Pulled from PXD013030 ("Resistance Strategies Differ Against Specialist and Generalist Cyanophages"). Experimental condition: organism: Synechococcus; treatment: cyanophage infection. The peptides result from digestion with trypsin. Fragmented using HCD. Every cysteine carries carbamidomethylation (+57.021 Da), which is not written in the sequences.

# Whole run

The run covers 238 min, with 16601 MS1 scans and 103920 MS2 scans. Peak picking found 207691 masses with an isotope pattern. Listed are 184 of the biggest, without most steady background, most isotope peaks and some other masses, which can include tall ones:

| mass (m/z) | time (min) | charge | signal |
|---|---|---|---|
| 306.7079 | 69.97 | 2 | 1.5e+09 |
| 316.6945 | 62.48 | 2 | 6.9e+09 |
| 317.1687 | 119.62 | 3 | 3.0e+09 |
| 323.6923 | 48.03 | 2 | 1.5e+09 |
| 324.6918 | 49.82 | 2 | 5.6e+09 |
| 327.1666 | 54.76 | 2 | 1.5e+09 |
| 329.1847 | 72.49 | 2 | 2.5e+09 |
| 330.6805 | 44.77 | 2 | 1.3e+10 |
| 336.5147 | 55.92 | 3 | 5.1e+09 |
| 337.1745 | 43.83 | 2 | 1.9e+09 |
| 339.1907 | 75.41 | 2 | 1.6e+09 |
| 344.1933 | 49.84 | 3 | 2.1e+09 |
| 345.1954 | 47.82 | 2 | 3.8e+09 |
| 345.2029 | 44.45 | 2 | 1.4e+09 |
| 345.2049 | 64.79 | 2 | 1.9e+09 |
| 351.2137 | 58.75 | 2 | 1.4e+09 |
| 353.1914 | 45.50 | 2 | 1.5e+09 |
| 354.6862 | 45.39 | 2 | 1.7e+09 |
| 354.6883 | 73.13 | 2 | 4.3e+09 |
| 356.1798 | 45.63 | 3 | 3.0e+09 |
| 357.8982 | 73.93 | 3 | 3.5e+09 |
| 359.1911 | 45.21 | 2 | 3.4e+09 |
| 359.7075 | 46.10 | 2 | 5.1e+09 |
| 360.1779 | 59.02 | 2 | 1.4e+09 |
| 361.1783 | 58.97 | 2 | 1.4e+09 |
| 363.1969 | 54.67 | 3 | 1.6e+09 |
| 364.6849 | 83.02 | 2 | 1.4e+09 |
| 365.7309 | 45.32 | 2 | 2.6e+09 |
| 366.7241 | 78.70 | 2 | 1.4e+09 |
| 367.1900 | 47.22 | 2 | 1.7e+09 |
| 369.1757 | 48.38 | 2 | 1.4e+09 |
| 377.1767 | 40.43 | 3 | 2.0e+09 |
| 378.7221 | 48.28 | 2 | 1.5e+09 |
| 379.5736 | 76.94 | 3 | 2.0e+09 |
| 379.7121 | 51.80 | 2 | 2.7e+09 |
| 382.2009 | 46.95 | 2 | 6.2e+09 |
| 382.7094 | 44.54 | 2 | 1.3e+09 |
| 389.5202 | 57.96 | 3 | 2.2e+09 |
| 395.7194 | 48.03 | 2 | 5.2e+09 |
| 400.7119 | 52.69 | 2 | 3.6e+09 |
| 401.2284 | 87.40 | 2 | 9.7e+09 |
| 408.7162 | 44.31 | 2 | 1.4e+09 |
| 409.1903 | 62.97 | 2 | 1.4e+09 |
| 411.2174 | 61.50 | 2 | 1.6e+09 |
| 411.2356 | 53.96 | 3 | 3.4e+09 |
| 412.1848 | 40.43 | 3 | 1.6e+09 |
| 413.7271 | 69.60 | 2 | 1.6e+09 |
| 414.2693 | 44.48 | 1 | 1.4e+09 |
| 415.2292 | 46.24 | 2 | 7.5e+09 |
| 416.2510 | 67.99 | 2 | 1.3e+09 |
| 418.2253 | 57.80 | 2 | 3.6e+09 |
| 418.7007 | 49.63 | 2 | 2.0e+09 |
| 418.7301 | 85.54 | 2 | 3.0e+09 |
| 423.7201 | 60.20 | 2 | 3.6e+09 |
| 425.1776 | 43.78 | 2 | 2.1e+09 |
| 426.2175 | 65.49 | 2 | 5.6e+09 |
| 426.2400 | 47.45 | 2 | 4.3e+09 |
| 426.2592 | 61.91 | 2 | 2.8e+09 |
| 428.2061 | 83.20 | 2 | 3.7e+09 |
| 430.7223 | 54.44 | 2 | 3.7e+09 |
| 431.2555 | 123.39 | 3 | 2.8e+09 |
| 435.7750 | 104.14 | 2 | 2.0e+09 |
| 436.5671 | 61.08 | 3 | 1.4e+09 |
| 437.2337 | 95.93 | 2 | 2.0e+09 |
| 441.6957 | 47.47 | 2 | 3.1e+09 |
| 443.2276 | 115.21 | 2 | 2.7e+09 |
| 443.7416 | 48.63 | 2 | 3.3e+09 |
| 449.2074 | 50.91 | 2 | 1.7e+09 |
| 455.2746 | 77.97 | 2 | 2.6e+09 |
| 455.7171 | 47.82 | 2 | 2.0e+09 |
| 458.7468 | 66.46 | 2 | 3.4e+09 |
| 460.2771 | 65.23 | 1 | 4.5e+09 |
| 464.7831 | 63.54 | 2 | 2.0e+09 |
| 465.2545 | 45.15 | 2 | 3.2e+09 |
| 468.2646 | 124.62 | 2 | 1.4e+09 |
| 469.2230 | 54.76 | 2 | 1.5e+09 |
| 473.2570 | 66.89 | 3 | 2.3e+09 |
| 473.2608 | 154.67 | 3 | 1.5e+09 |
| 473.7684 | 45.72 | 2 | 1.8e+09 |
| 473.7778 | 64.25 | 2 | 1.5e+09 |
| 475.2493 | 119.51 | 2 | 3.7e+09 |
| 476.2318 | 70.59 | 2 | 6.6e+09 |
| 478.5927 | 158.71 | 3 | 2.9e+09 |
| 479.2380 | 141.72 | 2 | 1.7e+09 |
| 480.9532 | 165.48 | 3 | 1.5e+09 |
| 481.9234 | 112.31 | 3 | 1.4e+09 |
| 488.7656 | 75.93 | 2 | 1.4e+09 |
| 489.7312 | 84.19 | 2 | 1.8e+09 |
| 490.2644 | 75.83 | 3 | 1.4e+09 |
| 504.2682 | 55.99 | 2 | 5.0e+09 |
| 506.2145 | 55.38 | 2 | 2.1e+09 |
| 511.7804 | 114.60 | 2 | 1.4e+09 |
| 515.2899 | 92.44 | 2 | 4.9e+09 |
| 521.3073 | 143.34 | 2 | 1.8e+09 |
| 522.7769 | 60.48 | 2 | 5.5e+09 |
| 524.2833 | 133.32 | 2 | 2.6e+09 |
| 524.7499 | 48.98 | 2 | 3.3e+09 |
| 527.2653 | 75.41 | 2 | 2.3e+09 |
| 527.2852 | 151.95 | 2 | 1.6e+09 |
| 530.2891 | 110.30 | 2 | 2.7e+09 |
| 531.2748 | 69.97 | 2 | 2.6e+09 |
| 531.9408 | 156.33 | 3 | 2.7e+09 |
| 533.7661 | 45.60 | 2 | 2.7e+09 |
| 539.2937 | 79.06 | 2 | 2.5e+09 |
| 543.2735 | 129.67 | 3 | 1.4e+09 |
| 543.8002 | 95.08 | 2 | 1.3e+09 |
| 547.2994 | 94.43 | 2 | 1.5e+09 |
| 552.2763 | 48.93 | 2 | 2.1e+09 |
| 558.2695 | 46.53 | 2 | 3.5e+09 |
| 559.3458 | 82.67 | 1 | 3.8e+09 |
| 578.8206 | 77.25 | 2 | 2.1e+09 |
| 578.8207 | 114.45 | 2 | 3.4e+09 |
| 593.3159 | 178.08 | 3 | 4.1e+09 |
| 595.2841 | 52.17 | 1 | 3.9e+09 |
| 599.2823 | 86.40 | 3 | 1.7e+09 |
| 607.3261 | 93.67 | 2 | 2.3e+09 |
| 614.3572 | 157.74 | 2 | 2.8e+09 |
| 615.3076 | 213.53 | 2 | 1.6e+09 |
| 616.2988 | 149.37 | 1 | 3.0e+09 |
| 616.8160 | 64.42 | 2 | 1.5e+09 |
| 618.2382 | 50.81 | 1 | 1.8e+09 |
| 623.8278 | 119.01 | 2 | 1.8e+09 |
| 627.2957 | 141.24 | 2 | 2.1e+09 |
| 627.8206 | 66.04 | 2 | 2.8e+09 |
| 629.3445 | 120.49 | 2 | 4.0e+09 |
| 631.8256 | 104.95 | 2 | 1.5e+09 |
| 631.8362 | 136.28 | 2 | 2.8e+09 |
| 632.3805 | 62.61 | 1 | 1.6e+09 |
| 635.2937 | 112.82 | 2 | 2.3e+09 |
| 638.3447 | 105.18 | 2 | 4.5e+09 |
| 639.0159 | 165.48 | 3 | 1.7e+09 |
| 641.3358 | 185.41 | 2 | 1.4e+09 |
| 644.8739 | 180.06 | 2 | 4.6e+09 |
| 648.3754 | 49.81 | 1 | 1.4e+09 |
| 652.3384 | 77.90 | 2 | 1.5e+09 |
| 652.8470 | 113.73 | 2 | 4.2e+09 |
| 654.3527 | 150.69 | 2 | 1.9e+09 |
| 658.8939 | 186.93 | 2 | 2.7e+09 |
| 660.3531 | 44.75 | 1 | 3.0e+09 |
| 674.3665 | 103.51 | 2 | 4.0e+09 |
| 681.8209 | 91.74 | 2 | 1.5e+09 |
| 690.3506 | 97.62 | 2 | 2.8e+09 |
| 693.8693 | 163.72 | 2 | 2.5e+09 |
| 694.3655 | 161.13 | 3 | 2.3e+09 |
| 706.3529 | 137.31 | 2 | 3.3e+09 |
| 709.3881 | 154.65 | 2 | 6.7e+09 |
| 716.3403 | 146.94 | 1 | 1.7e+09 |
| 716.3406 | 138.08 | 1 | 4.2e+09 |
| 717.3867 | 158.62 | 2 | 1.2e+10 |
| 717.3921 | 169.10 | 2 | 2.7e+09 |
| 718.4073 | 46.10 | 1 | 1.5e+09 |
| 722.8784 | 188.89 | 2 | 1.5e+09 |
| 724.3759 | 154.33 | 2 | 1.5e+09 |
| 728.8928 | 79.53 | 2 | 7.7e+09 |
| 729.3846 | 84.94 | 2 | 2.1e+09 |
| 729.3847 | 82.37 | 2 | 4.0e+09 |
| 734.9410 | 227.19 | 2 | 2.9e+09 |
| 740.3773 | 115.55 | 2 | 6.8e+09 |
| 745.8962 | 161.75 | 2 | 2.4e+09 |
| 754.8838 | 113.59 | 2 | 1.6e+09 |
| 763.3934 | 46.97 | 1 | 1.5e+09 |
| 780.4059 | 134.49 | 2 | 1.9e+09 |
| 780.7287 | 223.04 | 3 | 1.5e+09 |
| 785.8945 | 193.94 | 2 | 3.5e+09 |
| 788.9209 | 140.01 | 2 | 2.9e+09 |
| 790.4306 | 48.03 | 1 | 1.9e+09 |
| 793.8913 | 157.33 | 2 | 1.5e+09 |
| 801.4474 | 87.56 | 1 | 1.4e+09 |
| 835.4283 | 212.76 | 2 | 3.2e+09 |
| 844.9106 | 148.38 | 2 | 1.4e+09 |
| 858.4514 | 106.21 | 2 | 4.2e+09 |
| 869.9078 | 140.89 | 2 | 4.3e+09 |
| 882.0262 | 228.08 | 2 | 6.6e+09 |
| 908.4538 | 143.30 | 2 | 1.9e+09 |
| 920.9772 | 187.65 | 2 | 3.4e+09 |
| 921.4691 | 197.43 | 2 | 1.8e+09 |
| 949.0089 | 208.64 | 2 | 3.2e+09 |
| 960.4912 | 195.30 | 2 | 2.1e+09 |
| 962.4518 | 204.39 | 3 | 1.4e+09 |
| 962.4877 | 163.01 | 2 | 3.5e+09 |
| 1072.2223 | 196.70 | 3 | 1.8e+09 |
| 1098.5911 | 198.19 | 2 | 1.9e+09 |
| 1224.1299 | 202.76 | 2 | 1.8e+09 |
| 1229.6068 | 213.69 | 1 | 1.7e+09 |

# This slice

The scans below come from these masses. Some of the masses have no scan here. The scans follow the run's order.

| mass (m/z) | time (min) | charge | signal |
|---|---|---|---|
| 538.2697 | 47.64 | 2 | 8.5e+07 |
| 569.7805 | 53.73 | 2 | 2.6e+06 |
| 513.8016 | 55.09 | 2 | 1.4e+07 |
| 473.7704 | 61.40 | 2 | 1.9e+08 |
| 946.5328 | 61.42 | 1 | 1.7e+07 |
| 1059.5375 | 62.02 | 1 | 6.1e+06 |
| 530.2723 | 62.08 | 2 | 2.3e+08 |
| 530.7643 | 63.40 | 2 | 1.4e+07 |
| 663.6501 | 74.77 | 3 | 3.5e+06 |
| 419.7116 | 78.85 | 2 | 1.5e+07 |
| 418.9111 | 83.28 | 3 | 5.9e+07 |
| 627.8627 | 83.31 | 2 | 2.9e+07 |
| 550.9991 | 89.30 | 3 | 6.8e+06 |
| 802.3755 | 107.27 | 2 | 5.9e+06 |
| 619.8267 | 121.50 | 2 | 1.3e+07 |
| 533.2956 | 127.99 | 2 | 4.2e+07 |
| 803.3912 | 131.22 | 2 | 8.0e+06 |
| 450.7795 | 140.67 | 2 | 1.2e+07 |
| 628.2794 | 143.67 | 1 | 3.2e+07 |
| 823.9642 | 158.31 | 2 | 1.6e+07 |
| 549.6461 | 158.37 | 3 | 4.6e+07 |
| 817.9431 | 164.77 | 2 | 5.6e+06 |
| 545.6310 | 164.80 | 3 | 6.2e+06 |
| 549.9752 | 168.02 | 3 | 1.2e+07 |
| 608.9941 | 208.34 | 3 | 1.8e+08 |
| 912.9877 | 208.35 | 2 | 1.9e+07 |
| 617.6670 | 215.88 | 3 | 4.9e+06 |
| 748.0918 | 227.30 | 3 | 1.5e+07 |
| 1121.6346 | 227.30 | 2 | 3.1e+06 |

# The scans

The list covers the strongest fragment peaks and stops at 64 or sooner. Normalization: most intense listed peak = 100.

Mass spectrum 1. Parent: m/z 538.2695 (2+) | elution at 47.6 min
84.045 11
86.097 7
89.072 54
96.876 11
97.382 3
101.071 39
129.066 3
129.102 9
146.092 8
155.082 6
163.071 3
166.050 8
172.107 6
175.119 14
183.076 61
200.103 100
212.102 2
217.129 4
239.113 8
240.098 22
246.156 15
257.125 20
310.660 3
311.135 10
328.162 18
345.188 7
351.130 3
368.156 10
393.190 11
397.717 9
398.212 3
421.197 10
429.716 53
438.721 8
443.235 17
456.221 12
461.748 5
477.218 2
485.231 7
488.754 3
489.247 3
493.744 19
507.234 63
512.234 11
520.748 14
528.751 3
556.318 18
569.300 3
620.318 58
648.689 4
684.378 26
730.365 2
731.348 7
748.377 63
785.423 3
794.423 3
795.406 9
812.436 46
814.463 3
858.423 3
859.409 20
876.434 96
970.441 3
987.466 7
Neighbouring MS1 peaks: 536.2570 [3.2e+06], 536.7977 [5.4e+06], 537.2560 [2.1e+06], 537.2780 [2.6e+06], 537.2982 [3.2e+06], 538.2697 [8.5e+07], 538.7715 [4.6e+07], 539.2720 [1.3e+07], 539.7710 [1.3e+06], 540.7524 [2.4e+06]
Peptide call: AQQQLNM(ox)AR
Match probability: 0.99
Peaks accounted for: y1 +R at 175.12; y2 +A at 246.16; y3 +M(ox) at 393.19; y4 +N at 507.23; y5 +L at 620.32; y5²⁺ at 310.66; y6 +Q at 748.38; y7 +Q at 876.43; y7²⁺ at 438.72; b2 +AQ at 200.10; b3 +Q at 328.16; b4 +Q at 456.22; b5 +L at 569.30; y4-CH4SO at 443.24; y5-CH4SO at 556.32; y6-CH4SO at 684.38; y6-NH3 at 731.35; y7-CH4SO at 812.44; y7-NH3 at 859.41; y8-NH3 at 987.47; b2-NH3 at 183.08; b3-NH3 at 311.14; a2 at 172.11; int(QQ) at 257.13; imm. Q-NH3 at 84.05; imm. L/I at 86.10; imm. Q at 101.07

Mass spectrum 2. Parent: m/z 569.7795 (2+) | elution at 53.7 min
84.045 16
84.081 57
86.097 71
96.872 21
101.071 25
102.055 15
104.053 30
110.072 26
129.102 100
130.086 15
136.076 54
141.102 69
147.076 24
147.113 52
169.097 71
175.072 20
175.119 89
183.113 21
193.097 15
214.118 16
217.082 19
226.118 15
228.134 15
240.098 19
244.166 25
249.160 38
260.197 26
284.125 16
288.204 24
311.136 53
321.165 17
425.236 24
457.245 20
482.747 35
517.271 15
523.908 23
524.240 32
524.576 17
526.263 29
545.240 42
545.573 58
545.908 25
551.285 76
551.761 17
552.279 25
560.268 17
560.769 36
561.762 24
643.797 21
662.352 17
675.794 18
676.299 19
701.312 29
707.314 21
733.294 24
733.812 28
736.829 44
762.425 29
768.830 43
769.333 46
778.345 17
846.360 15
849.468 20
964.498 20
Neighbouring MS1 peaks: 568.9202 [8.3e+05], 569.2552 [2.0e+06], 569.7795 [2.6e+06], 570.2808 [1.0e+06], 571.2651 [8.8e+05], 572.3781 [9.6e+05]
Peptide call: SSDSGSAMLKR
Match probability: 0.99
Peaks accounted for: y1 +R at 175.12; y7 at 762.43; y8 +S at 849.47; y8²⁺ at 425.24; y9 +D at 964.50; y9²⁺ at 482.75; y10²⁺ +S at 526.26; b2 +SS at 175.07; a2 at 147.08; precursor-H2O²⁺ at 560.77; imm. K-NH3 at 84.08; imm. L/I at 86.10; imm. M at 104.05

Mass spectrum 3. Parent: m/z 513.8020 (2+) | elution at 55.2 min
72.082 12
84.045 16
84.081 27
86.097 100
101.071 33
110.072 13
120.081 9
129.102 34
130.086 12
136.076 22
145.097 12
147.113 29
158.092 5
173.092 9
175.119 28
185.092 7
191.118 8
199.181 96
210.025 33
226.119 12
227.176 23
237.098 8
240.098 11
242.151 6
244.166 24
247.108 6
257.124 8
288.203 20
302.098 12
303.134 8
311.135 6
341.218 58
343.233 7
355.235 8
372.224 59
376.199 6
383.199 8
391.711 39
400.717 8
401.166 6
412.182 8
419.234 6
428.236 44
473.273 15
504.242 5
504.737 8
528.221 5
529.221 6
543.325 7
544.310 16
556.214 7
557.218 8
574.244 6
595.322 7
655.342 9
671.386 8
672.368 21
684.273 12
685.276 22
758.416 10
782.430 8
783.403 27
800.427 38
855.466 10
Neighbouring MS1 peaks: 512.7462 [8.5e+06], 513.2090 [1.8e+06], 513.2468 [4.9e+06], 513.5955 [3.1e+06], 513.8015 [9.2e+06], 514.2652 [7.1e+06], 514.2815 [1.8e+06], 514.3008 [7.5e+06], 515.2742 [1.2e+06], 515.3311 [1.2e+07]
Peptide call: LIQQATPQK
Match probability: 0.99
Peaks accounted for: y1 +K at 147.11; y3 +PQ at 372.22; y4 +T at 473.27; y5 +A at 544.31; y6 +Q at 672.37; y7 +Q at 800.43; y7²⁺ at 400.72; b2 +LI at 227.18; b3 +Q at 355.24; y1-H2O at 129.10; y1-NH3 at 130.09; y6-NH3 at 655.34; y7-NH3 at 783.40; y7-H2O²⁺ at 391.71; a2 at 199.18; int(AT-CO) at 145.10; int(AT) at 173.09; int(PQ) at 226.12; int(IQ) at 242.15; int(QQ) at 257.12; imm. Q-NH3 at 84.05; imm. K-NH3 at 84.08; imm. L/I at 86.10; imm. Q at 101.07

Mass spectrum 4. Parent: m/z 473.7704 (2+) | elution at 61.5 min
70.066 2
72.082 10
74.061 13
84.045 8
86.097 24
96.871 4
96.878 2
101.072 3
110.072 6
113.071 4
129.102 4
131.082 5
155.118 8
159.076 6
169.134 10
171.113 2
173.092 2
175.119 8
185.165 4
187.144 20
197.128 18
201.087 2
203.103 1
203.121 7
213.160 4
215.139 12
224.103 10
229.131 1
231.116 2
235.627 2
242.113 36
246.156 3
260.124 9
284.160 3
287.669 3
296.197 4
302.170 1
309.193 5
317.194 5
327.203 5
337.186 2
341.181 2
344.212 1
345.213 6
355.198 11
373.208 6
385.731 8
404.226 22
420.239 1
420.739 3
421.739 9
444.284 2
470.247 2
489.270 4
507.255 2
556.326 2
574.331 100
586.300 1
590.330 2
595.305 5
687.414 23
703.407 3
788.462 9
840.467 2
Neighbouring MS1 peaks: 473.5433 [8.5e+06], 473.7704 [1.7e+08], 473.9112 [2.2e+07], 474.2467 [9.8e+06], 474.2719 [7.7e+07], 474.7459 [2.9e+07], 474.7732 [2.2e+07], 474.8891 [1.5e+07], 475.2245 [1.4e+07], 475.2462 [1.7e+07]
Peptide call: ASTIVASAAR
Match probability: 0.99
Peaks accounted for: y1 +R at 175.12; y2 +A at 246.16; y3 +A at 317.19; y4 +S at 404.23; y6 +VA at 574.33; y6²⁺ at 287.67; y7 +I at 687.41; y7²⁺ at 344.21; y8 +T at 788.46; b2 +AS at 159.08; b3 +T at 260.12; b4 +I at 373.21; y2-NH3 at 229.13; y6-H2O at 556.33; y8-H2O²⁺ at 385.73; b3-H2O at 242.11; b4-H2O at 355.20; a2 at 131.08; a4 at 345.21; int(VA) at 171.11; int(IV-CO) at 185.17; int(TI-CO) at 187.14; int(TI-H2O) at 197.13; int(IV) at 213.16; int(TI) at 215.14; int(STI-H2O) at 284.16; int(STI) at 302.17; imm. V at 72.08; imm. T at 74.06; imm. L/I at 86.10

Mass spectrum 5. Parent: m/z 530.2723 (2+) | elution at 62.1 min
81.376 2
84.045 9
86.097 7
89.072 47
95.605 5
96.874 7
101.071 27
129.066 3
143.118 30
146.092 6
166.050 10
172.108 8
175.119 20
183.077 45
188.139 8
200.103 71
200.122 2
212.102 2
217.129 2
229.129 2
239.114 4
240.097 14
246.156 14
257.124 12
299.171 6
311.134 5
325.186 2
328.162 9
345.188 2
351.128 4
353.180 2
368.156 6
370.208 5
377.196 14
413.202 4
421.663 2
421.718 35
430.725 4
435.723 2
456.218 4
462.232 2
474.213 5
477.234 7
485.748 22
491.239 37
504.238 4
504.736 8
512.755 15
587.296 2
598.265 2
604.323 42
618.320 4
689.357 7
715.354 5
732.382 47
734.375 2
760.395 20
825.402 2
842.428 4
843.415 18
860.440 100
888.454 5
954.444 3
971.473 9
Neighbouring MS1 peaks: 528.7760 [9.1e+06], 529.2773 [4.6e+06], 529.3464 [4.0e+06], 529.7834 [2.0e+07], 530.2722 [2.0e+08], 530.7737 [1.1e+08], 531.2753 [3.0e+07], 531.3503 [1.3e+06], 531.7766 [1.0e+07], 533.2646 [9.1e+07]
Compared with scan 1, the neutral mass is about 15.99 Da lighter. Shared peaks include scan 1's b2, b3, b4, y1 and y2. Shifted by that mass: scan 1's y3 to 377.20, y4 to 491.24, y5 to 604.32, y6 to 732.38, y7 to 860.44.
Peptide call: AQQQLNMAR
Match probability: 0.99
Peaks accounted for: y1 +R at 175.12; y2 +A at 246.16; y3 +M at 377.20; y4 +N at 491.24; y5 +L at 604.32; y6 +Q at 732.38; y7 +Q at 860.44; y7²⁺ at 430.73; b2 +AQ at 200.10; b3 +Q at 328.16; b4 +Q at 456.22; y2-NH3 at 229.13; y4-NH3 at 474.21; y5-NH3 at 587.30; y6-NH3 at 715.35; y7-NH3 at 843.42; y8-NH3 at 971.47; b2-NH3 at 183.08; b3-NH3 at 311.13; a2 at 172.11; int(QQ) at 257.12; int(QQL) at 370.21; imm. Q-NH3 at 84.05; imm. L/I at 86.10; imm. Q at 101.07

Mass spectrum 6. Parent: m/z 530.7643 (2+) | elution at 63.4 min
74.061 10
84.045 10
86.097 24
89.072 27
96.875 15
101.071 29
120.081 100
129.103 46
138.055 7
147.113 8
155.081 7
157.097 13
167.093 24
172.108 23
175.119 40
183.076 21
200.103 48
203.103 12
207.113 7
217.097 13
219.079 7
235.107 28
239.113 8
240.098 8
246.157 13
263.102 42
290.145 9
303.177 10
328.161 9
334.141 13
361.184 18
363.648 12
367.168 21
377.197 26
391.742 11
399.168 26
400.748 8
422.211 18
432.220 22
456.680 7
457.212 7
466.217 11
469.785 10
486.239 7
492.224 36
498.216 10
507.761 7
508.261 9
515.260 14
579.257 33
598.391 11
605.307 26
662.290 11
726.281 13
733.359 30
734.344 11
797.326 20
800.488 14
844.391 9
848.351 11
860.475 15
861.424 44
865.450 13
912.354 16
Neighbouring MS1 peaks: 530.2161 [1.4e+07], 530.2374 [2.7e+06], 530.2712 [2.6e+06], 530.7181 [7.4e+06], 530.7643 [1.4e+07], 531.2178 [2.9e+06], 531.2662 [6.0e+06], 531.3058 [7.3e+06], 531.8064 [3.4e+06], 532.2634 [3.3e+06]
Relative to scan 5, this peptide measures about 0.98 Da heavier. The peaks in common include scan 5's b2, b3, y1, y2 and y3. Moved by the same mass: scan 5's y4 to 492.22, y5 to 605.31, y6 to 733.36, y7 to 861.42.
Peptide call: AQQQLN(deam)MAR
Match probability: 0.99
Peaks accounted for: y1 +R at 175.12; y2 +A at 246.16; y3 +M at 377.20; y4 +N(deam) at 492.22; y5 +L at 605.31; y6 +Q at 733.36; y7 +Q at 861.42; b2 +AQ at 200.10; b3 +Q at 328.16; y7-NH3 at 844.39; b2-NH3 at 183.08; a2 at 172.11; imm. Q-NH3 at 84.05; imm. L/I at 86.10; imm. Q at 101.07

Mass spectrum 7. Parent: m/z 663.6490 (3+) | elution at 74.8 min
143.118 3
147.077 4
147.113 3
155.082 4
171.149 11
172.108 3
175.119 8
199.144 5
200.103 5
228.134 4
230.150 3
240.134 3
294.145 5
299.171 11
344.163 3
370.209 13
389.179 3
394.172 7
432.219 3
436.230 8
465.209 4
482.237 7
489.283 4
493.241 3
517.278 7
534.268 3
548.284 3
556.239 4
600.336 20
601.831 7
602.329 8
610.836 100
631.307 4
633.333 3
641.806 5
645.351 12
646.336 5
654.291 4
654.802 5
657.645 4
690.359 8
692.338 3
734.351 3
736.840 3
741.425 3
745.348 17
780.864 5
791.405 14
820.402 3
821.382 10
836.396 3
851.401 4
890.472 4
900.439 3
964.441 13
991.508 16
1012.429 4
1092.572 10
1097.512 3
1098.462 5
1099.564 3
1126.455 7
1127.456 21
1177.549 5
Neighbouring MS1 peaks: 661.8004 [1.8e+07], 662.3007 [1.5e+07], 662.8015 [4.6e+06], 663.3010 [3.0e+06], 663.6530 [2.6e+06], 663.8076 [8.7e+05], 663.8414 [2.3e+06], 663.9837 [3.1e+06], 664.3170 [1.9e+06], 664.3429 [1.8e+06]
Peptide call: QAAGTAPSQGEGLSADHYTK
Match probability: 0.90
Peaks accounted for: y1 +K at 147.11; y4 +HYT at 548.28; y6 +AD at 734.35; y7 +S at 821.38; y11 at 1177.55; y14²⁺ +PSQ at 745.35; y15²⁺ +A at 780.86; b2 +QA at 200.10; y2-H2O at 230.15; y14-NH3²⁺ at 736.84; b6-H2O at 482.24; b10-H2O at 851.40; a2 at 172.11; precursor-H2O³⁺ at 657.65

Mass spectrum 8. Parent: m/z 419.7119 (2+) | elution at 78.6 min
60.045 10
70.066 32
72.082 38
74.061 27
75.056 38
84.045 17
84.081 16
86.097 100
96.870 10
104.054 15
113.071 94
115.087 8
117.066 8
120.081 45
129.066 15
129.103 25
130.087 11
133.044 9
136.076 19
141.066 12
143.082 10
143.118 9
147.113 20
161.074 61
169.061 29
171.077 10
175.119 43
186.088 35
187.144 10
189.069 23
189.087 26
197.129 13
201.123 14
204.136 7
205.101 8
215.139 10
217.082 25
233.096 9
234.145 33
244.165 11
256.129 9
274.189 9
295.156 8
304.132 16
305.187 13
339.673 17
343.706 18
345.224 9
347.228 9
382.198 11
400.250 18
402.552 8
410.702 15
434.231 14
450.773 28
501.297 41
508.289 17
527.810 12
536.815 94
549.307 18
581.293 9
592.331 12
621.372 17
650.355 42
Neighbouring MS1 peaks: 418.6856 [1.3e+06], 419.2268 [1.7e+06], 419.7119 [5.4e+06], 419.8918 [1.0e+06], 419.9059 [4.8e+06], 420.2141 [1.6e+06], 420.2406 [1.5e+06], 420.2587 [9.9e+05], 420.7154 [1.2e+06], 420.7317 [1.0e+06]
Peptide call: GMTMAISK
Match probability: 0.98
Peaks accounted for: y1 +K at 147.11; y2 +S at 234.15; y3 +I at 347.23; y5 +MA at 549.31; y6 +T at 650.36; b2 +GM at 189.07; y1-H2O at 129.10; y1-NH3 at 130.09; y4-NH3²⁺ at 201.12; y7-H2O²⁺ at 382.20; a2 at 161.07; precursor-H2O²⁺ at 410.70; int(TMA) at 304.13; imm. S at 60.05; imm. T at 74.06; imm. K-NH3 at 84.08; imm. L/I at 86.10; imm. M at 104.05

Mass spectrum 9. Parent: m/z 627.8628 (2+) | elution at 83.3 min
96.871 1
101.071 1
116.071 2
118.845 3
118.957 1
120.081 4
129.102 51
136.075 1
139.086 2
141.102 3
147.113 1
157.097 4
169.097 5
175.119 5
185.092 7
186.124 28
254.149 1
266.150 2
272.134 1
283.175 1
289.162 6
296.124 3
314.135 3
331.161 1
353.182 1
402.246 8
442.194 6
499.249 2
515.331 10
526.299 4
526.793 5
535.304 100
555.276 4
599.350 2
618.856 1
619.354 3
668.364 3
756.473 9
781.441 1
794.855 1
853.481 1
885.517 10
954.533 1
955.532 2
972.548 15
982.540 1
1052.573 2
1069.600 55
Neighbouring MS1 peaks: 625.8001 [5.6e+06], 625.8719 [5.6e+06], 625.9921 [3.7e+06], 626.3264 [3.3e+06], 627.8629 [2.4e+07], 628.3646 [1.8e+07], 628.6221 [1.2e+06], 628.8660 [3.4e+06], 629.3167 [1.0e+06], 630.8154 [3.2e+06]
Peptide call: GKPSEQLLINR
Match probability: 0.99
Peaks accounted for: y1 +R at 175.12; y2 +N at 289.16; y3 +I at 402.25; y4 +L at 515.33; y6 +QL at 756.47; y7 +E at 885.52; y8 +S at 972.55; y9 +P at 1069.60; y9²⁺ at 535.30; y10²⁺ +K at 599.35; b2 +GK at 186.12; b3 +P at 283.18; b5 +SE at 499.25; b8 +QLL at 853.48; y2-NH3 at 272.13; y8-H2O at 954.53; y9-NH3 at 1052.57; y9-H2O²⁺ at 526.30; y9-NH3²⁺ at 526.79; b2-NH3 at 169.10; b3-NH3 at 266.15; b4-NH3 at 353.18; precursor-H2O²⁺ at 618.86; precursor-NH3²⁺ at 619.35; int(PS-CO) at 157.10; int(PS) at 185.09; int(PSE-H2O) at 296.12; int(PSE) at 314.14; int(PSEQ) at 442.19; int(PSEQL) at 555.28; int(PSEQLL) at 668.36; imm. Q at 101.07

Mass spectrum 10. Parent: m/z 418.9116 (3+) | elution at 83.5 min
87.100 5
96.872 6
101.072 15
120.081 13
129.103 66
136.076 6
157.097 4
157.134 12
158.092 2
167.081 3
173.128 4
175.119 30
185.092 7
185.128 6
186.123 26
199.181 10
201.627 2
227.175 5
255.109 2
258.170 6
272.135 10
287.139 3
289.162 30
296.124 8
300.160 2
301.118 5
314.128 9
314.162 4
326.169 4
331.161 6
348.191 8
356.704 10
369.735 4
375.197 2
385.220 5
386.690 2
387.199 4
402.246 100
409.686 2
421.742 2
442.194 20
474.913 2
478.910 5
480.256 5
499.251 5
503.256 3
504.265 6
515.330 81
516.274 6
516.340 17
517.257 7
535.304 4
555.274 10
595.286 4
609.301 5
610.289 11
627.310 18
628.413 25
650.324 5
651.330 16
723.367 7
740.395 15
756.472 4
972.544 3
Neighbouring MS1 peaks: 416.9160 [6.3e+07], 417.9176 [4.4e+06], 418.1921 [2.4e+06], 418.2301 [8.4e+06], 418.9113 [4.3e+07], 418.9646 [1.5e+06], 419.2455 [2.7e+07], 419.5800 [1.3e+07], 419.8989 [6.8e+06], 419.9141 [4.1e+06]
Same neutral mass as scan 9, in a different charge state and at about the same time. Recurring here: that scan's b5, y1, y2, y3, y4, y6, y8 and y9²⁺.
Peptide call: GKPSEQLLINR
Match probability: 0.98
Peaks accounted for: y1 +R at 175.12; y2 +N at 289.16; y3 +I at 402.25; y3²⁺ at 201.63; y4 +L at 515.33; y4²⁺ at 258.17; y5 +L at 628.41; y6 +Q at 756.47; y8 +SE at 972.54; y9²⁺ +P at 535.30; b2 +GK at 186.12; b5 +PSE at 499.25; b6 +Q at 627.31; b6²⁺ at 314.16; b7 +L at 740.40; y1-NH3 at 158.09; y2-NH3 at 272.14; y3-NH3 at 385.22; b6-H2O at 609.30; b6-NH3 at 610.29; b7-NH3 at 723.37; int(PS-CO) at 157.10; int(PS-H2O) at 167.08; int(PS) at 185.09; int(LL-CO) at 199.18; int(LL) at 227.18; int(PSEQ) at 442.19; int(PSEQL) at 555.27; imm. Q at 101.07

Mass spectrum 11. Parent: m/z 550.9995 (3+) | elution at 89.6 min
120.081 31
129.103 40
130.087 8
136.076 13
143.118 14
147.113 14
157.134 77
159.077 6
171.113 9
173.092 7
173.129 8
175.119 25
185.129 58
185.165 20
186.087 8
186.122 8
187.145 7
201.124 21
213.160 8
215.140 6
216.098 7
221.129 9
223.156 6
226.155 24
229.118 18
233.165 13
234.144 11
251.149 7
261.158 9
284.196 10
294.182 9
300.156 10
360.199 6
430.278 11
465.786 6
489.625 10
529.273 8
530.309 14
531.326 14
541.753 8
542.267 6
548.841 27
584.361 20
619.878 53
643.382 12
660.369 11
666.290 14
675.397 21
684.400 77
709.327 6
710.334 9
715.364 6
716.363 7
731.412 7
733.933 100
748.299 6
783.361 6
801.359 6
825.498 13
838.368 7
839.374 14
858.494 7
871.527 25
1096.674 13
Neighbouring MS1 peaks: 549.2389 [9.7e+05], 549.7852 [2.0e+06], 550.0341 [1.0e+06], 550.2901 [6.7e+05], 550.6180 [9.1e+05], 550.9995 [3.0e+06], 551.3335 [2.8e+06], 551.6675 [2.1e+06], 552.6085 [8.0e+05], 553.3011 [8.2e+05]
Peptide call: ALVEAAPKPIKEGISK
Match probability: 0.99
Peaks accounted for: y1 +K at 147.11; y2 +S at 234.14; y8 at 871.53; y10 +PK at 1096.67; y10²⁺ at 548.84; y11²⁺ +A at 584.36; y12²⁺ +A at 619.88; y13²⁺ +E at 684.40; y14²⁺ +V at 733.93; y14³⁺ at 489.63; b2 +AL at 185.13; b3 +V at 284.20; y1-H2O at 129.10; y1-NH3 at 130.09; y6-H2O at 643.38; y13-H2O²⁺ at 675.40; a2 at 157.13; int(GI-CO) at 143.12; int(GI) at 171.11; int(IS-CO) at 173.13; int(LV-CO) at 185.17; int(IS) at 201.12; int(LV) at 213.16; int(PK) at 226.16; int(VE) at 229.12; int(VEA) at 300.16

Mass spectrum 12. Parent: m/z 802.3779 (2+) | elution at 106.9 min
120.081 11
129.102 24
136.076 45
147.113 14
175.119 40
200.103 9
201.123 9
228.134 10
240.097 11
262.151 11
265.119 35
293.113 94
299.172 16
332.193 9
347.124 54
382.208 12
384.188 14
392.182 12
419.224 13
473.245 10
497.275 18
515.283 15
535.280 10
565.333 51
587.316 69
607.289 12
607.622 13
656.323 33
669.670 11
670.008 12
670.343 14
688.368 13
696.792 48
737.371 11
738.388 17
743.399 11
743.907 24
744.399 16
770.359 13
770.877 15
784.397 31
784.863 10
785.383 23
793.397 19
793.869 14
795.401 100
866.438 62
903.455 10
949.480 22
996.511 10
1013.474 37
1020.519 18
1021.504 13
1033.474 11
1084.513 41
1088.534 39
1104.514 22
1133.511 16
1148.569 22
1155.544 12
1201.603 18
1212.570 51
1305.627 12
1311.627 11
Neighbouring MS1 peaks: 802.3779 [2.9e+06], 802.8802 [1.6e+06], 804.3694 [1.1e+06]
Peptide call: YEVGAAM(ox)APYSSVSR
Match probability: 0.99
Peaks accounted for: y1 +R at 175.12; y2 +S at 262.15; y5 +SSV at 535.28; y7 +PY at 795.40; y8 +A at 866.44; y9 +M(ox) at 1013.47; y10 +A at 1084.51; y11 +A at 1155.54; y12 +G at 1212.57; y13 +V at 1311.63; y13²⁺ at 656.32; b2 +YE at 293.11; b3 +V at 392.18; y9-CH4SO at 949.48; y10-CH4SO at 1020.52; y12-CH4SO at 1148.57; a2 at 265.12; precursor-NH3²⁺ at 793.87; int(GAA) at 200.10; int(VGA) at 228.13; int(VGAA) at 299.17; imm. Y at 136.08

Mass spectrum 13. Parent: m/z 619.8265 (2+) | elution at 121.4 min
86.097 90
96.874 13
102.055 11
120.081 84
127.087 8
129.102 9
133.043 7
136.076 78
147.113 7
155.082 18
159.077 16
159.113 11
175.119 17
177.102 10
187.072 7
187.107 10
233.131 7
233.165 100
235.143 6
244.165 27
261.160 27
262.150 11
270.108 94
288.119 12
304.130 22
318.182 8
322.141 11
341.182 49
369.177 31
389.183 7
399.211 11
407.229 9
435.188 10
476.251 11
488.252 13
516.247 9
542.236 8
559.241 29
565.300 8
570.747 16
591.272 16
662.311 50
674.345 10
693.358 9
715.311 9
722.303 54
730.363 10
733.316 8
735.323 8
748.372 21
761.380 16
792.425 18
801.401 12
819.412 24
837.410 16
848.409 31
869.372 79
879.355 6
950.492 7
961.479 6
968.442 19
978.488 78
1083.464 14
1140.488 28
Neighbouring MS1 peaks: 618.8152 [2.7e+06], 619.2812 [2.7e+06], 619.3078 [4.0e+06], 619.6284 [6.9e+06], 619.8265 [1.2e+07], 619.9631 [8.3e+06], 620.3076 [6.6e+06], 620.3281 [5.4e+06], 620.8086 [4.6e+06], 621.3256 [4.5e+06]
Peptide call: FLGEVQSAYPK
Match probability: 0.99
Peaks accounted for: y1 +K at 147.11; y2 +P at 244.17; y3 +Y at 407.23; y5 +SA at 565.30; y6 +Q at 693.36; y7 +V at 792.43; y9 +GE at 978.49; b2 +FL at 261.16; b3 +G at 318.18; b6 +EVQ at 674.35; b7 +S at 761.38; y1-H2O at 129.10; a2 at 233.17; int(SAY-H2O) at 304.13; int(SAY) at 322.14; imm. L/I at 86.10; imm. E at 102.06; imm. F at 120.08; imm. Y at 136.08

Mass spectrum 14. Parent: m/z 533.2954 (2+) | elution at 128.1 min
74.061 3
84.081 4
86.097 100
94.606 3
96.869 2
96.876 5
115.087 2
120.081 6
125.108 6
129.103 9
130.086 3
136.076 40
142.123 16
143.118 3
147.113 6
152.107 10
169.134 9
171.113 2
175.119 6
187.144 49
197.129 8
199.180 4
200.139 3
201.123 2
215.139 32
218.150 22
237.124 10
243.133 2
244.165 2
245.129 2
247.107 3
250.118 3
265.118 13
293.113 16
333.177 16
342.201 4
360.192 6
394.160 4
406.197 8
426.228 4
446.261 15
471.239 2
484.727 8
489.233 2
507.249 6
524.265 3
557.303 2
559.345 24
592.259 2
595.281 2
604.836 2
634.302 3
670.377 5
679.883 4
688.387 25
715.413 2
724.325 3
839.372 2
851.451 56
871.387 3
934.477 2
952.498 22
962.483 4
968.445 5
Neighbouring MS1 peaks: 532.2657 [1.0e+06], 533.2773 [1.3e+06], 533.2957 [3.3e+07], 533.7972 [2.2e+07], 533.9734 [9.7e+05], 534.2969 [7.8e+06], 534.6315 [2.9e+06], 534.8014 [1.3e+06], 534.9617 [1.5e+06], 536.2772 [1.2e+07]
Peptide call: LTYEIIDAK
Match probability: 0.99
Peaks accounted for: y1 +K at 147.11; y2 +A at 218.15; y3 +D at 333.18; y4 +I at 446.26; y5 +I at 559.35; y6 +E at 688.39; y7 +Y at 851.45; y7²⁺ at 426.23; y8 +T at 952.50; b2 +LT at 215.14; b4 +YE at 507.25; y1-H2O at 129.10; y1-NH3 at 130.09; y2-H2O at 200.14; y2-NH3 at 201.12; y6-H2O at 670.38; b2-H2O at 197.13; b3-H2O at 360.19; b4-H2O at 489.23; a2 at 187.14; int(TY-CO) at 237.12; int(EI) at 243.13; int(TY-H2O) at 247.11; int(TY) at 265.12; int(YE) at 293.11; int(IID) at 342.20; int(TYE) at 394.16; int(YEI) at 406.20; imm. T at 74.06; imm. K-NH3 at 84.08; imm. L/I at 86.10; imm. Y at 136.08

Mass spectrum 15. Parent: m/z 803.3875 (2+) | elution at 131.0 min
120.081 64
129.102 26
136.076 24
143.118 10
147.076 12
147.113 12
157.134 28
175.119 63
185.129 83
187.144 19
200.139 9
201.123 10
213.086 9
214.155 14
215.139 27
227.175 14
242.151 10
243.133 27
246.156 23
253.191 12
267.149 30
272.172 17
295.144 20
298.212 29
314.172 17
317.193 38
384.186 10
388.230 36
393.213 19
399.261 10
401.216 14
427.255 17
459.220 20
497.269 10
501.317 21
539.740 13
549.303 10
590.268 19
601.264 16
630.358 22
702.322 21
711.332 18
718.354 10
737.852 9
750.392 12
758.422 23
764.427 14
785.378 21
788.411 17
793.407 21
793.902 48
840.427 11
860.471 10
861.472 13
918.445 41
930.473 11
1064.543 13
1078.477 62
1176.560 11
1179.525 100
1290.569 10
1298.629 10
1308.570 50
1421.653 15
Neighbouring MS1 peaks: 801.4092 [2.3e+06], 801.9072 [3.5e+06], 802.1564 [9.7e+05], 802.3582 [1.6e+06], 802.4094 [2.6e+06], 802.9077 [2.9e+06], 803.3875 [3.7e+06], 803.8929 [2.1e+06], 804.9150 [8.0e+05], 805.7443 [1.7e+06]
Peptide call: IALETCCQELAAAR
Match probability: 0.99
Peaks accounted for: y1 +R at 175.12; y2 +A at 246.16; y3 +A at 317.19; y4 +A at 388.23; y5 +L at 501.32; y6 +E at 630.36; y7 +Q at 758.42; y8 +C at 918.45; y9 +C at 1078.48; y9²⁺ at 539.74; y10 +T at 1179.53; y10²⁺ at 590.27; y11 +E at 1308.57; y12 +L at 1421.65; y12²⁺ at 711.33; b2 +IA at 185.13; b3 +L at 298.21; b4 +E at 427.26; y11-H2O at 1290.57; y12-H2O²⁺ at 702.32; a2 at 157.13; a4 at 399.26; int(LE-CO) at 215.14; int(LE) at 243.13; int(ALE) at 314.17

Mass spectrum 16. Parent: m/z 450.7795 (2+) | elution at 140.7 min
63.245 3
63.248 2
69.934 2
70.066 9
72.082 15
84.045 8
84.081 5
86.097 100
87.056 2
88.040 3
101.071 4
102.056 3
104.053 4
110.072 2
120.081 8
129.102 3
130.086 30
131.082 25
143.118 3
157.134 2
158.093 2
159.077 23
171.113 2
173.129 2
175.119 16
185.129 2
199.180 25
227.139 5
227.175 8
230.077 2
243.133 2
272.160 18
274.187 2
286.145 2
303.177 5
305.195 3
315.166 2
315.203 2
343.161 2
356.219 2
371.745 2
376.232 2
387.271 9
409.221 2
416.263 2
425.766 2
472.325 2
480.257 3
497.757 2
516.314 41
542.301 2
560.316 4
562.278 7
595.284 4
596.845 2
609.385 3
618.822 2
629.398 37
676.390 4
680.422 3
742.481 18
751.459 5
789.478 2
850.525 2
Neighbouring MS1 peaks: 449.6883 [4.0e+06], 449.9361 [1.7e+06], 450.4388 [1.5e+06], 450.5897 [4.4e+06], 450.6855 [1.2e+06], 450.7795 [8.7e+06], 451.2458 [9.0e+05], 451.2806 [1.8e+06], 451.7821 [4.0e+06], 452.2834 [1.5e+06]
Peptide call: SALIELVR
Match probability: 0.99
Peaks accounted for: y1 +R at 175.12; y2 +V at 274.19; y3 +L at 387.27; y4 +E at 516.31; y5 +I at 629.40; y5²⁺ at 315.20; y6 +L at 742.48; y6²⁺ at 371.75; b2 +SA at 159.08; b3 +L at 272.16; y1-NH3 at 158.09; a2 at 131.08; int(AL-CO) at 157.13; int(AL) at 185.13; int(LI-CO) at 199.18; int(LI) at 227.18; int(IE) at 243.13; int(LIE) at 356.22; imm. V at 72.08; imm. E-H2O at 84.05; imm. L/I at 86.10; imm. E at 102.06

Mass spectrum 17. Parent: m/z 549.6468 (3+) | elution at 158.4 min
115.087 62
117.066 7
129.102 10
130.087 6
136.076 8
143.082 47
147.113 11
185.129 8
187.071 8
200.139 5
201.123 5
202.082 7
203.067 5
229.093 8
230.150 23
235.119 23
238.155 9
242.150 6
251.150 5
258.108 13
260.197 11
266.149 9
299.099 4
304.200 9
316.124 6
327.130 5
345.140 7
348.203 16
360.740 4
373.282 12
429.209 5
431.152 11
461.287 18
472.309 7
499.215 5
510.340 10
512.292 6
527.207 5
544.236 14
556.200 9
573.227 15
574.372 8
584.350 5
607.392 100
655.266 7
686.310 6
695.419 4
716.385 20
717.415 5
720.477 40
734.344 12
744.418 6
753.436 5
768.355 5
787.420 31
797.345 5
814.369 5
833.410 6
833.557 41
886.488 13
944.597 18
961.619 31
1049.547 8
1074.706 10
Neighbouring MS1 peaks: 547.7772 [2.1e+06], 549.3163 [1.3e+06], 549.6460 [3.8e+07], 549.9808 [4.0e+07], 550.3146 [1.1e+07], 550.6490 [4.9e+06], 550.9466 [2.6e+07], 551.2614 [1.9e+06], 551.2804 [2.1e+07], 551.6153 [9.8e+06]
Peptide call: AADSNNLQILPHILK
Match probability: 0.99
Peaks accounted for: y1 +K at 147.11; y2 +L at 260.20; y3 +I at 373.28; y4 +H at 510.34; y5 +P at 607.39; y5²⁺ at 304.20; y6 +L at 720.48; y6²⁺ at 360.74; y7 +I at 833.56; y8 +Q at 961.62; y9 +L at 1074.71; y12²⁺ +SNN at 695.42; b2 +AA at 143.08; b3 +D at 258.11; b4 +S at 345.14; b6 +NN at 573.23; b7 +L at 686.31; b8 +Q at 814.37; y1-H2O at 129.10; y1-NH3 at 130.09; y8-NH3 at 944.60; y13-NH3²⁺ at 744.42; b4-H2O at 327.13; b6-NH3 at 556.20; b8-NH3 at 797.35; a2 at 115.09; int(AD) at 187.07; int(SN) at 202.08; int(DS) at 203.07; int(NN) at 229.09; int(PH) at 235.12; int(LQ) at 242.15; int(HI) at 251.15; int(SNN) at 316.12; int(LPH) at 348.20; int(SNNL) at 429.21; int(DSNN) at 431.15; int(ILPH) at 461.29

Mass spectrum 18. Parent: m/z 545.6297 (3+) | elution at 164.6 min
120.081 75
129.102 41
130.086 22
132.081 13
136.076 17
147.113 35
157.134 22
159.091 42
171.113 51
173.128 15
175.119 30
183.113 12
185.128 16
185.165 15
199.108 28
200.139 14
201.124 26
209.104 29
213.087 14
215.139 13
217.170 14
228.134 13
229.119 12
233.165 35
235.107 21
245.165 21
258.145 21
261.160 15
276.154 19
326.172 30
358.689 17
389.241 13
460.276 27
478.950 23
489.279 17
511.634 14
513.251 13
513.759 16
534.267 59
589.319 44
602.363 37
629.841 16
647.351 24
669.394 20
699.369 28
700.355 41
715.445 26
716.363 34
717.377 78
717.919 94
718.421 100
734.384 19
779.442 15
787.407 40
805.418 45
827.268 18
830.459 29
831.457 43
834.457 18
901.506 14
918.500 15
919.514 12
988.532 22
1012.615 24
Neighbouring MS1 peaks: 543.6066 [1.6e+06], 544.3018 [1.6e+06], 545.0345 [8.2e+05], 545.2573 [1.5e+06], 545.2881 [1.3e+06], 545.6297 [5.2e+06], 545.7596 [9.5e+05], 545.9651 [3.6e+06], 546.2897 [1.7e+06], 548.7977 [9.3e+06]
Peptide call: AHPEVISALQEAIEK
Match probability: 0.99
Peaks accounted for: y1 +K at 147.11; y2 +E at 276.15; y3 +I at 389.24; y4 +A at 460.28; y5 +E at 589.32; y6 +Q at 717.38; y7 +L at 830.46; y8 +A at 901.51; y9 +S at 988.53; b2 +AH at 209.10; b5 +PEV at 534.27; b6 +I at 647.35; b7 +S at 734.38; b8 +A at 805.42; b9 +L at 918.50; y1-H2O at 129.10; y1-NH3 at 130.09; y2-H2O at 258.15; y6-H2O at 699.37; y6-NH3 at 700.36; b7-H2O²⁺ at 358.69; b8-H2O at 787.41; int(PEV) at 326.17

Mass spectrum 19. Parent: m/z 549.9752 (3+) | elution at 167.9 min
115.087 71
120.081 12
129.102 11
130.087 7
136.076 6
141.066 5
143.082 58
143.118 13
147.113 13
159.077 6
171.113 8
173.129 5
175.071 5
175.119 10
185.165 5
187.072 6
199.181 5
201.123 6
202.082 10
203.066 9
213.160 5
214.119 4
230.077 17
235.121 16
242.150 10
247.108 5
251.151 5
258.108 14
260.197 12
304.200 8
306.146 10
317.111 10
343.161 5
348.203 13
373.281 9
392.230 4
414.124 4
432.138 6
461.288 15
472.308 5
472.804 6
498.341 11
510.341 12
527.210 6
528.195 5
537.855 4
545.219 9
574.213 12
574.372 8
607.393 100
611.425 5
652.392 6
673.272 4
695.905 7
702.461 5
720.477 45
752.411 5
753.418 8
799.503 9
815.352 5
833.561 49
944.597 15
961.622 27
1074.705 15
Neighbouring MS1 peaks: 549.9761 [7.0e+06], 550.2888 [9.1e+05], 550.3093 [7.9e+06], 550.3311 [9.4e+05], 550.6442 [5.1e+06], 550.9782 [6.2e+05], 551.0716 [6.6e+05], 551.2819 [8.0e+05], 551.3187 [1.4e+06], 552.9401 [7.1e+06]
Against scan 17, this peptide measures about 0.99 Da heavier. The peaks in common include scan 17's y3, y4, y5, y5²⁺, y6, y7, y8 and y9. Moved by the same mass, divided by the ion's charge: scan 17's b6 to 574.21, b8 to 815.35, y12²⁺ to 695.91.
Peptide call: AADSNN(deam)LQILPHILK
Match probability: 0.50
Alternatives: AADSN(deam)NLQILPHILK - 0.45
The peaks do not settle the modification site.
Fragments explained for the first candidate: y1 +K at 147.11; y2 +L at 260.20; y3 +I at 373.28; y4 +H at 510.34; y5 +P at 607.39; y5²⁺ at 304.20; y6 +L at 720.48; y7 +I at 833.56; y8 +Q at 961.62; y9 +L at 1074.71; y9²⁺ at 537.86; y11²⁺ +NN(deam) at 652.39; y12²⁺ +S at 695.91; y13²⁺ +D at 753.42; b2 +AA at 143.08; b3 +D at 258.11; b6 +SNN(deam) at 574.21; b8 +LQ at 815.35; y1-H2O at 129.10; y1-NH3 at 130.09; y8-NH3 at 944.60; y8-NH3²⁺ at 472.80; a2 at 115.09; int(AD-CO) at 159.08; int(DS-CO) at 175.07; int(AD) at 187.07; int(SN) at 202.08; int(DS) at 203.07; int(NN(deam)) at 230.08; int(PH) at 235.12; int(LQ) at 242.15; int(HI) at 251.15; int(DSN) at 317.11; int(NN(deam)L) at 343.16; int(LPH) at 348.20; int(DSNN(deam)) at 432.14; int(ILPH) at 461.29

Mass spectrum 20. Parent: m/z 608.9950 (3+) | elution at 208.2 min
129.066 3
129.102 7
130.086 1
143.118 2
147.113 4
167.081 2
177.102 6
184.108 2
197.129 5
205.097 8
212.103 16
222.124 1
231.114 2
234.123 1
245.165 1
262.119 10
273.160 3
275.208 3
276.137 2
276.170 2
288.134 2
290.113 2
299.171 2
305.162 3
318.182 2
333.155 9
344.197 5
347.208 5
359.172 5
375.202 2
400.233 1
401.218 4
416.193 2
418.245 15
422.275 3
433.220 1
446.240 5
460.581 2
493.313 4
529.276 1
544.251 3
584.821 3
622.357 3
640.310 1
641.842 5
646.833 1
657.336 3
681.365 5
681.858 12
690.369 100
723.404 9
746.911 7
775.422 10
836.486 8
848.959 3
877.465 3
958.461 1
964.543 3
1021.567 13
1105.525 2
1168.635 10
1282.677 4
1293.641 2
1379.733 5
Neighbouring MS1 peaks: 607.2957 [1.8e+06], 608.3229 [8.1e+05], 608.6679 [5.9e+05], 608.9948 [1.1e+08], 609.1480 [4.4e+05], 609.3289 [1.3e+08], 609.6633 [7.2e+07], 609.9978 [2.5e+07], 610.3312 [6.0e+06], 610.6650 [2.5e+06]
Peptide call: AGFGLPNFGQLTEAFKK
Match probability: 0.99
Peaks accounted for: y1 +K at 147.11; y2 +K at 275.21; y3 +F at 422.28; y4 +A at 493.31; y5 +E at 622.36; y6 +T at 723.40; y7 +L at 836.49; y8 +Q at 964.54; y9 +G at 1021.57; y10 +F at 1168.64; y10²⁺ at 584.82; y11 +N at 1282.68; y11²⁺ at 641.84; y12 +P at 1379.73; y12²⁺ at 690.37; y13²⁺ +L at 746.91; y14²⁺ +G at 775.42; y15²⁺ +F at 848.96; y16²⁺ +G at 877.47; b2 +AG at 129.07; b3 +F at 276.14; b4 +G at 333.16; b5 +L at 446.24; b7 +PN at 657.34; y1-H2O at 129.10; y1-NH3 at 130.09; y12-H2O²⁺ at 681.37; y12-NH3²⁺ at 681.86; b7-NH3 at 640.31; a4 at 305.16; a5 at 418.25; int(GF-CO) at 177.10; int(PN-CO) at 184.11; int(GF) at 205.10; int(PN) at 212.10; int(NF-CO) at 234.12; int(NF) at 262.12; int(FK) at 276.17; int(GQL) at 299.17; int(FGL) at 318.18; int(AFK) at 347.21; int(PNF) at 359.17; int(GFGL) at 375.20; int(PNFG) at 416.19; int(PNFGQ) at 544.25

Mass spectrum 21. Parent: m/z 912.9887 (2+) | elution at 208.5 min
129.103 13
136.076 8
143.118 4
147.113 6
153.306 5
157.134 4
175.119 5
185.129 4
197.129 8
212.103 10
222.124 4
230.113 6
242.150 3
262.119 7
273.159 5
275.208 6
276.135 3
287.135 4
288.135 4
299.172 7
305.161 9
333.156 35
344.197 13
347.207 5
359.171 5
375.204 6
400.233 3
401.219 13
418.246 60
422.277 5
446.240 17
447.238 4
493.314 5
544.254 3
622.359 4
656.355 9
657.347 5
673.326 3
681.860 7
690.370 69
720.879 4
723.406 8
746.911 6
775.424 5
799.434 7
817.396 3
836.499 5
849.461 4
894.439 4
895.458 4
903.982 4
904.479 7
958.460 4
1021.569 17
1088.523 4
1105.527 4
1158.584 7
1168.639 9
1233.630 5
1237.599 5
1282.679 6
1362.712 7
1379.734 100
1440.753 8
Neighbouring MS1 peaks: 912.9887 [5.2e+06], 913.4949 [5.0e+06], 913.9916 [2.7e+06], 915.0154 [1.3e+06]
Same neutral mass as scan 20, in a different charge state and at about the same time. The peaks in common include scan 20's y6, y9, y10, y11, y12, y12²⁺, y13²⁺ and y14²⁺.
Peptide call: AGFGLPNFGQLTEAFKK
Match probability: 0.99
Peaks accounted for: y1 +K at 147.11; y2 +K at 275.21; y3 +F at 422.28; y4 +A at 493.31; y5 +E at 622.36; y6 +T at 723.41; y9 +GQL at 1021.57; y10 +F at 1168.64; y11 +N at 1282.68; y12 +P at 1379.73; y12²⁺ at 690.37; y13²⁺ +L at 746.91; y14²⁺ +G at 775.42; b3 +AGF at 276.14; b4 +G at 333.16; b5 +L at 446.24; y1-H2O at 129.10; y12-NH3 at 1362.71; y12-NH3²⁺ at 681.86; a4 at 305.16; a5 at 418.25; precursor-H2O²⁺ at 903.98; precursor-NH3²⁺ at 904.48; int(PN) at 212.10; int(QL) at 242.15; int(NF) at 262.12; int(GQL) at 299.17; int(AFK) at 347.21; int(PNF) at 359.17; int(GFGL) at 375.20; int(PNFGQ) at 544.25

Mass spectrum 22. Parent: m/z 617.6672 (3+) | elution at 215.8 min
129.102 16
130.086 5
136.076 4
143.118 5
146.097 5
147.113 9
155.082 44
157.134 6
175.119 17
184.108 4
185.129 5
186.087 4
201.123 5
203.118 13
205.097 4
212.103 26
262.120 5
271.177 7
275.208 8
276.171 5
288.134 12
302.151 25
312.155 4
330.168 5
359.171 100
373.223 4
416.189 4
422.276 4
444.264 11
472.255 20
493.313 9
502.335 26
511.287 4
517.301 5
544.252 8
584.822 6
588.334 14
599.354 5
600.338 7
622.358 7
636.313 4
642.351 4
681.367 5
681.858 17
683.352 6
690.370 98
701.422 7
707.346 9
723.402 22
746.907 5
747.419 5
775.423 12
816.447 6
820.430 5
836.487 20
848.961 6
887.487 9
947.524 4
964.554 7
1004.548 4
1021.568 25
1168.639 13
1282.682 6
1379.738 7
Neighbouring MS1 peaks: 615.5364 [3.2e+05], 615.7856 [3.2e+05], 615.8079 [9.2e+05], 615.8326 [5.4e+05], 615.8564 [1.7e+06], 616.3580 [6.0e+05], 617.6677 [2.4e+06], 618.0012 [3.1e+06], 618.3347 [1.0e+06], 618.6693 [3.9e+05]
Against scan 20, the neutral mass is about 26.02 Da heavier. The peaks in common include that scan's y10, y10²⁺, y11, y12, y12²⁺, y13²⁺, y14²⁺ and y15²⁺. Moved by the same mass: scan 20's b2 to 155.08, b3 to 302.15, b4 to 359.17, b5 to 472.26, b7 to 683.35.
Peptide call: (+26)-AGFGLPNFGQLTEAFKK
Match probability: 0.90
Peaks accounted for: y1 +K at 147.11; y2 +K at 275.21; y3 +F at 422.28; y4 +A at 493.31; y5 +E at 622.36; y6 +T at 723.40; y7 +L at 836.49; y8 +Q at 964.55; y9 +G at 1021.57; y9²⁺ at 511.29; y10 +F at 1168.64; y10²⁺ at 584.82; y11 +N at 1282.68; y12 +P at 1379.74; y12²⁺ at 690.37; y13²⁺ +L at 746.91; y14²⁺ +G at 775.42; y15²⁺ +F at 848.96; b2 +(+26)-AG at 155.08; b3 +F at 302.15; b4 +G at 359.17; b5 +L at 472.26; b7 +PN at 683.35; y1-H2O at 129.10; y1-NH3 at 130.09; y8-NH3 at 947.52; y9-NH3 at 1004.55; y12-H2O²⁺ at 681.37; y12-NH3²⁺ at 681.86; a5 at 444.26; int(PN-CO) at 184.11; int(GQ) at 186.09; int(GF) at 205.10; int(PN) at 212.10; int(NF) at 262.12; int(FK) at 276.17; int(PNFGQ) at 544.25

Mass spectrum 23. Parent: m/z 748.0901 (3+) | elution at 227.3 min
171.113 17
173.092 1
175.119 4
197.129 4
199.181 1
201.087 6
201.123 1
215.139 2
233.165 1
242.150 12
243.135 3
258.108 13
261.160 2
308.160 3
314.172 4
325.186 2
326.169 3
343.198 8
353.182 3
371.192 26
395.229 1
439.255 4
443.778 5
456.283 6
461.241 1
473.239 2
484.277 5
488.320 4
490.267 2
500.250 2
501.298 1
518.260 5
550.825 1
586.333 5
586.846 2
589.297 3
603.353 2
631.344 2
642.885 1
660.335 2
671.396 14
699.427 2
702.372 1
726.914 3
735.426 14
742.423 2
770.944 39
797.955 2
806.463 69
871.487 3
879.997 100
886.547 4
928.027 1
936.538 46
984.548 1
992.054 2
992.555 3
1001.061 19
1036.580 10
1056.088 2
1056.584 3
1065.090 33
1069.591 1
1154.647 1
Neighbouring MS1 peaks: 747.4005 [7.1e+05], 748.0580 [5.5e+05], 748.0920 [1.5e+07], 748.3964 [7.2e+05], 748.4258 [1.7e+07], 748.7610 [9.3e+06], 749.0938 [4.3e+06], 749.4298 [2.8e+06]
Peptide call: IGAELFAAQGLAVDRLESLLR
Match probability: 0.99
Peaks accounted for: y1 +R at 175.12; y4 +SLL at 488.32; y7 +RLE at 886.55; y7²⁺ at 443.78; y9²⁺ +VD at 550.83; y11²⁺ +LA at 642.89; y12²⁺ +G at 671.40; y13²⁺ +Q at 735.43; y14²⁺ +A at 770.94; y15²⁺ +A at 806.46; y16²⁺ +F at 880.00; y17²⁺ +L at 936.54; y18²⁺ +E at 1001.06; y19²⁺ +A at 1036.58; y20²⁺ +G at 1065.09; b2 +IG at 171.11; b3 +A at 242.15; b4 +E at 371.19; b5 +L at 484.28; b6 +F at 631.34; y8-NH3 at 984.55; y10-NH3 at 1154.65; y13-NH3²⁺ at 726.91; y15-NH3²⁺ at 797.96; y16-NH3²⁺ at 871.49; y17-NH3²⁺ at 928.03; y18-H2O²⁺ at 992.05; y18-NH3²⁺ at 992.56; y20-H2O²⁺ at 1056.09; y20-NH3²⁺ at 1056.58; b4-H2O at 353.18; a4 at 343.20; a5 at 456.28; a6 at 603.35; int(AE-CO) at 173.09; int(AE) at 201.09; int(SL) at 201.12; int(EL-CO) at 215.14; int(LF-CO) at 233.17; int(EL) at 243.14; int(GAE) at 258.11; int(LF) at 261.16; int(AEL) at 314.17; int(AELF) at 461.24

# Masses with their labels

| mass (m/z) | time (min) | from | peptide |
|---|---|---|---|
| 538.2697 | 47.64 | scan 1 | AQQQLNM(ox)AR |
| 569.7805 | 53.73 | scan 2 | SSDSGSAMLKR |
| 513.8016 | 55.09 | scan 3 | LIQQATPQK |
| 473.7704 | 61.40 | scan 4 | ASTIVASAAR |
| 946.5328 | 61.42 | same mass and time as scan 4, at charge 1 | ASTIVASAAR |
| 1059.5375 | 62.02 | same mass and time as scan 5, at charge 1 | AQQQLNMAR |
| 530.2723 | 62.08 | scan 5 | AQQQLNMAR |
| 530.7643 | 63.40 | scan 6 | AQQQLN(deam)MAR |
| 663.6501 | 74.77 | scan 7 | QAAGTAPSQGEGLSADHYTK |
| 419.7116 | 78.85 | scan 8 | GMTMAISK |
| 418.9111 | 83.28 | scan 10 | GKPSEQLLINR |
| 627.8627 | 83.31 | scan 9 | GKPSEQLLINR |
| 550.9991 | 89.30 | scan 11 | ALVEAAPKPIKEGISK |
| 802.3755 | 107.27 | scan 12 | YEVGAAM(ox)APYSSVSR |
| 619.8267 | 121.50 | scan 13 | FLGEVQSAYPK |
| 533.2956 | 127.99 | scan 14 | LTYEIIDAK |
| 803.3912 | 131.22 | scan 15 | IALETCCQELAAAR |
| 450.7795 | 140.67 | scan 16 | SALIELVR |
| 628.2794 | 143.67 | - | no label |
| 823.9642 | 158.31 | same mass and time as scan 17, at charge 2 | AADSNNLQILPHILK |
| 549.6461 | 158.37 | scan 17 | AADSNNLQILPHILK |
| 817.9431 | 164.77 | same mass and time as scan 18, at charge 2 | AHPEVISALQEAIEK |
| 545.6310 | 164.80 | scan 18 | AHPEVISALQEAIEK |
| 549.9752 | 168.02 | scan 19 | AADSNN(deam)LQILPHILK (site uncertain) |
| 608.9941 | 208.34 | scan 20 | AGFGLPNFGQLTEAFKK |
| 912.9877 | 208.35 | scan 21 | AGFGLPNFGQLTEAFKK |
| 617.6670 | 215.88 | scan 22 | (+26)-AGFGLPNFGQLTEAFKK |
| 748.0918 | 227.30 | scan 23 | IGAELFAAQGLAVDRLESLLR |
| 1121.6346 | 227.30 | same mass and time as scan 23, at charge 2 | IGAELFAAQGLAVDRLESLLR |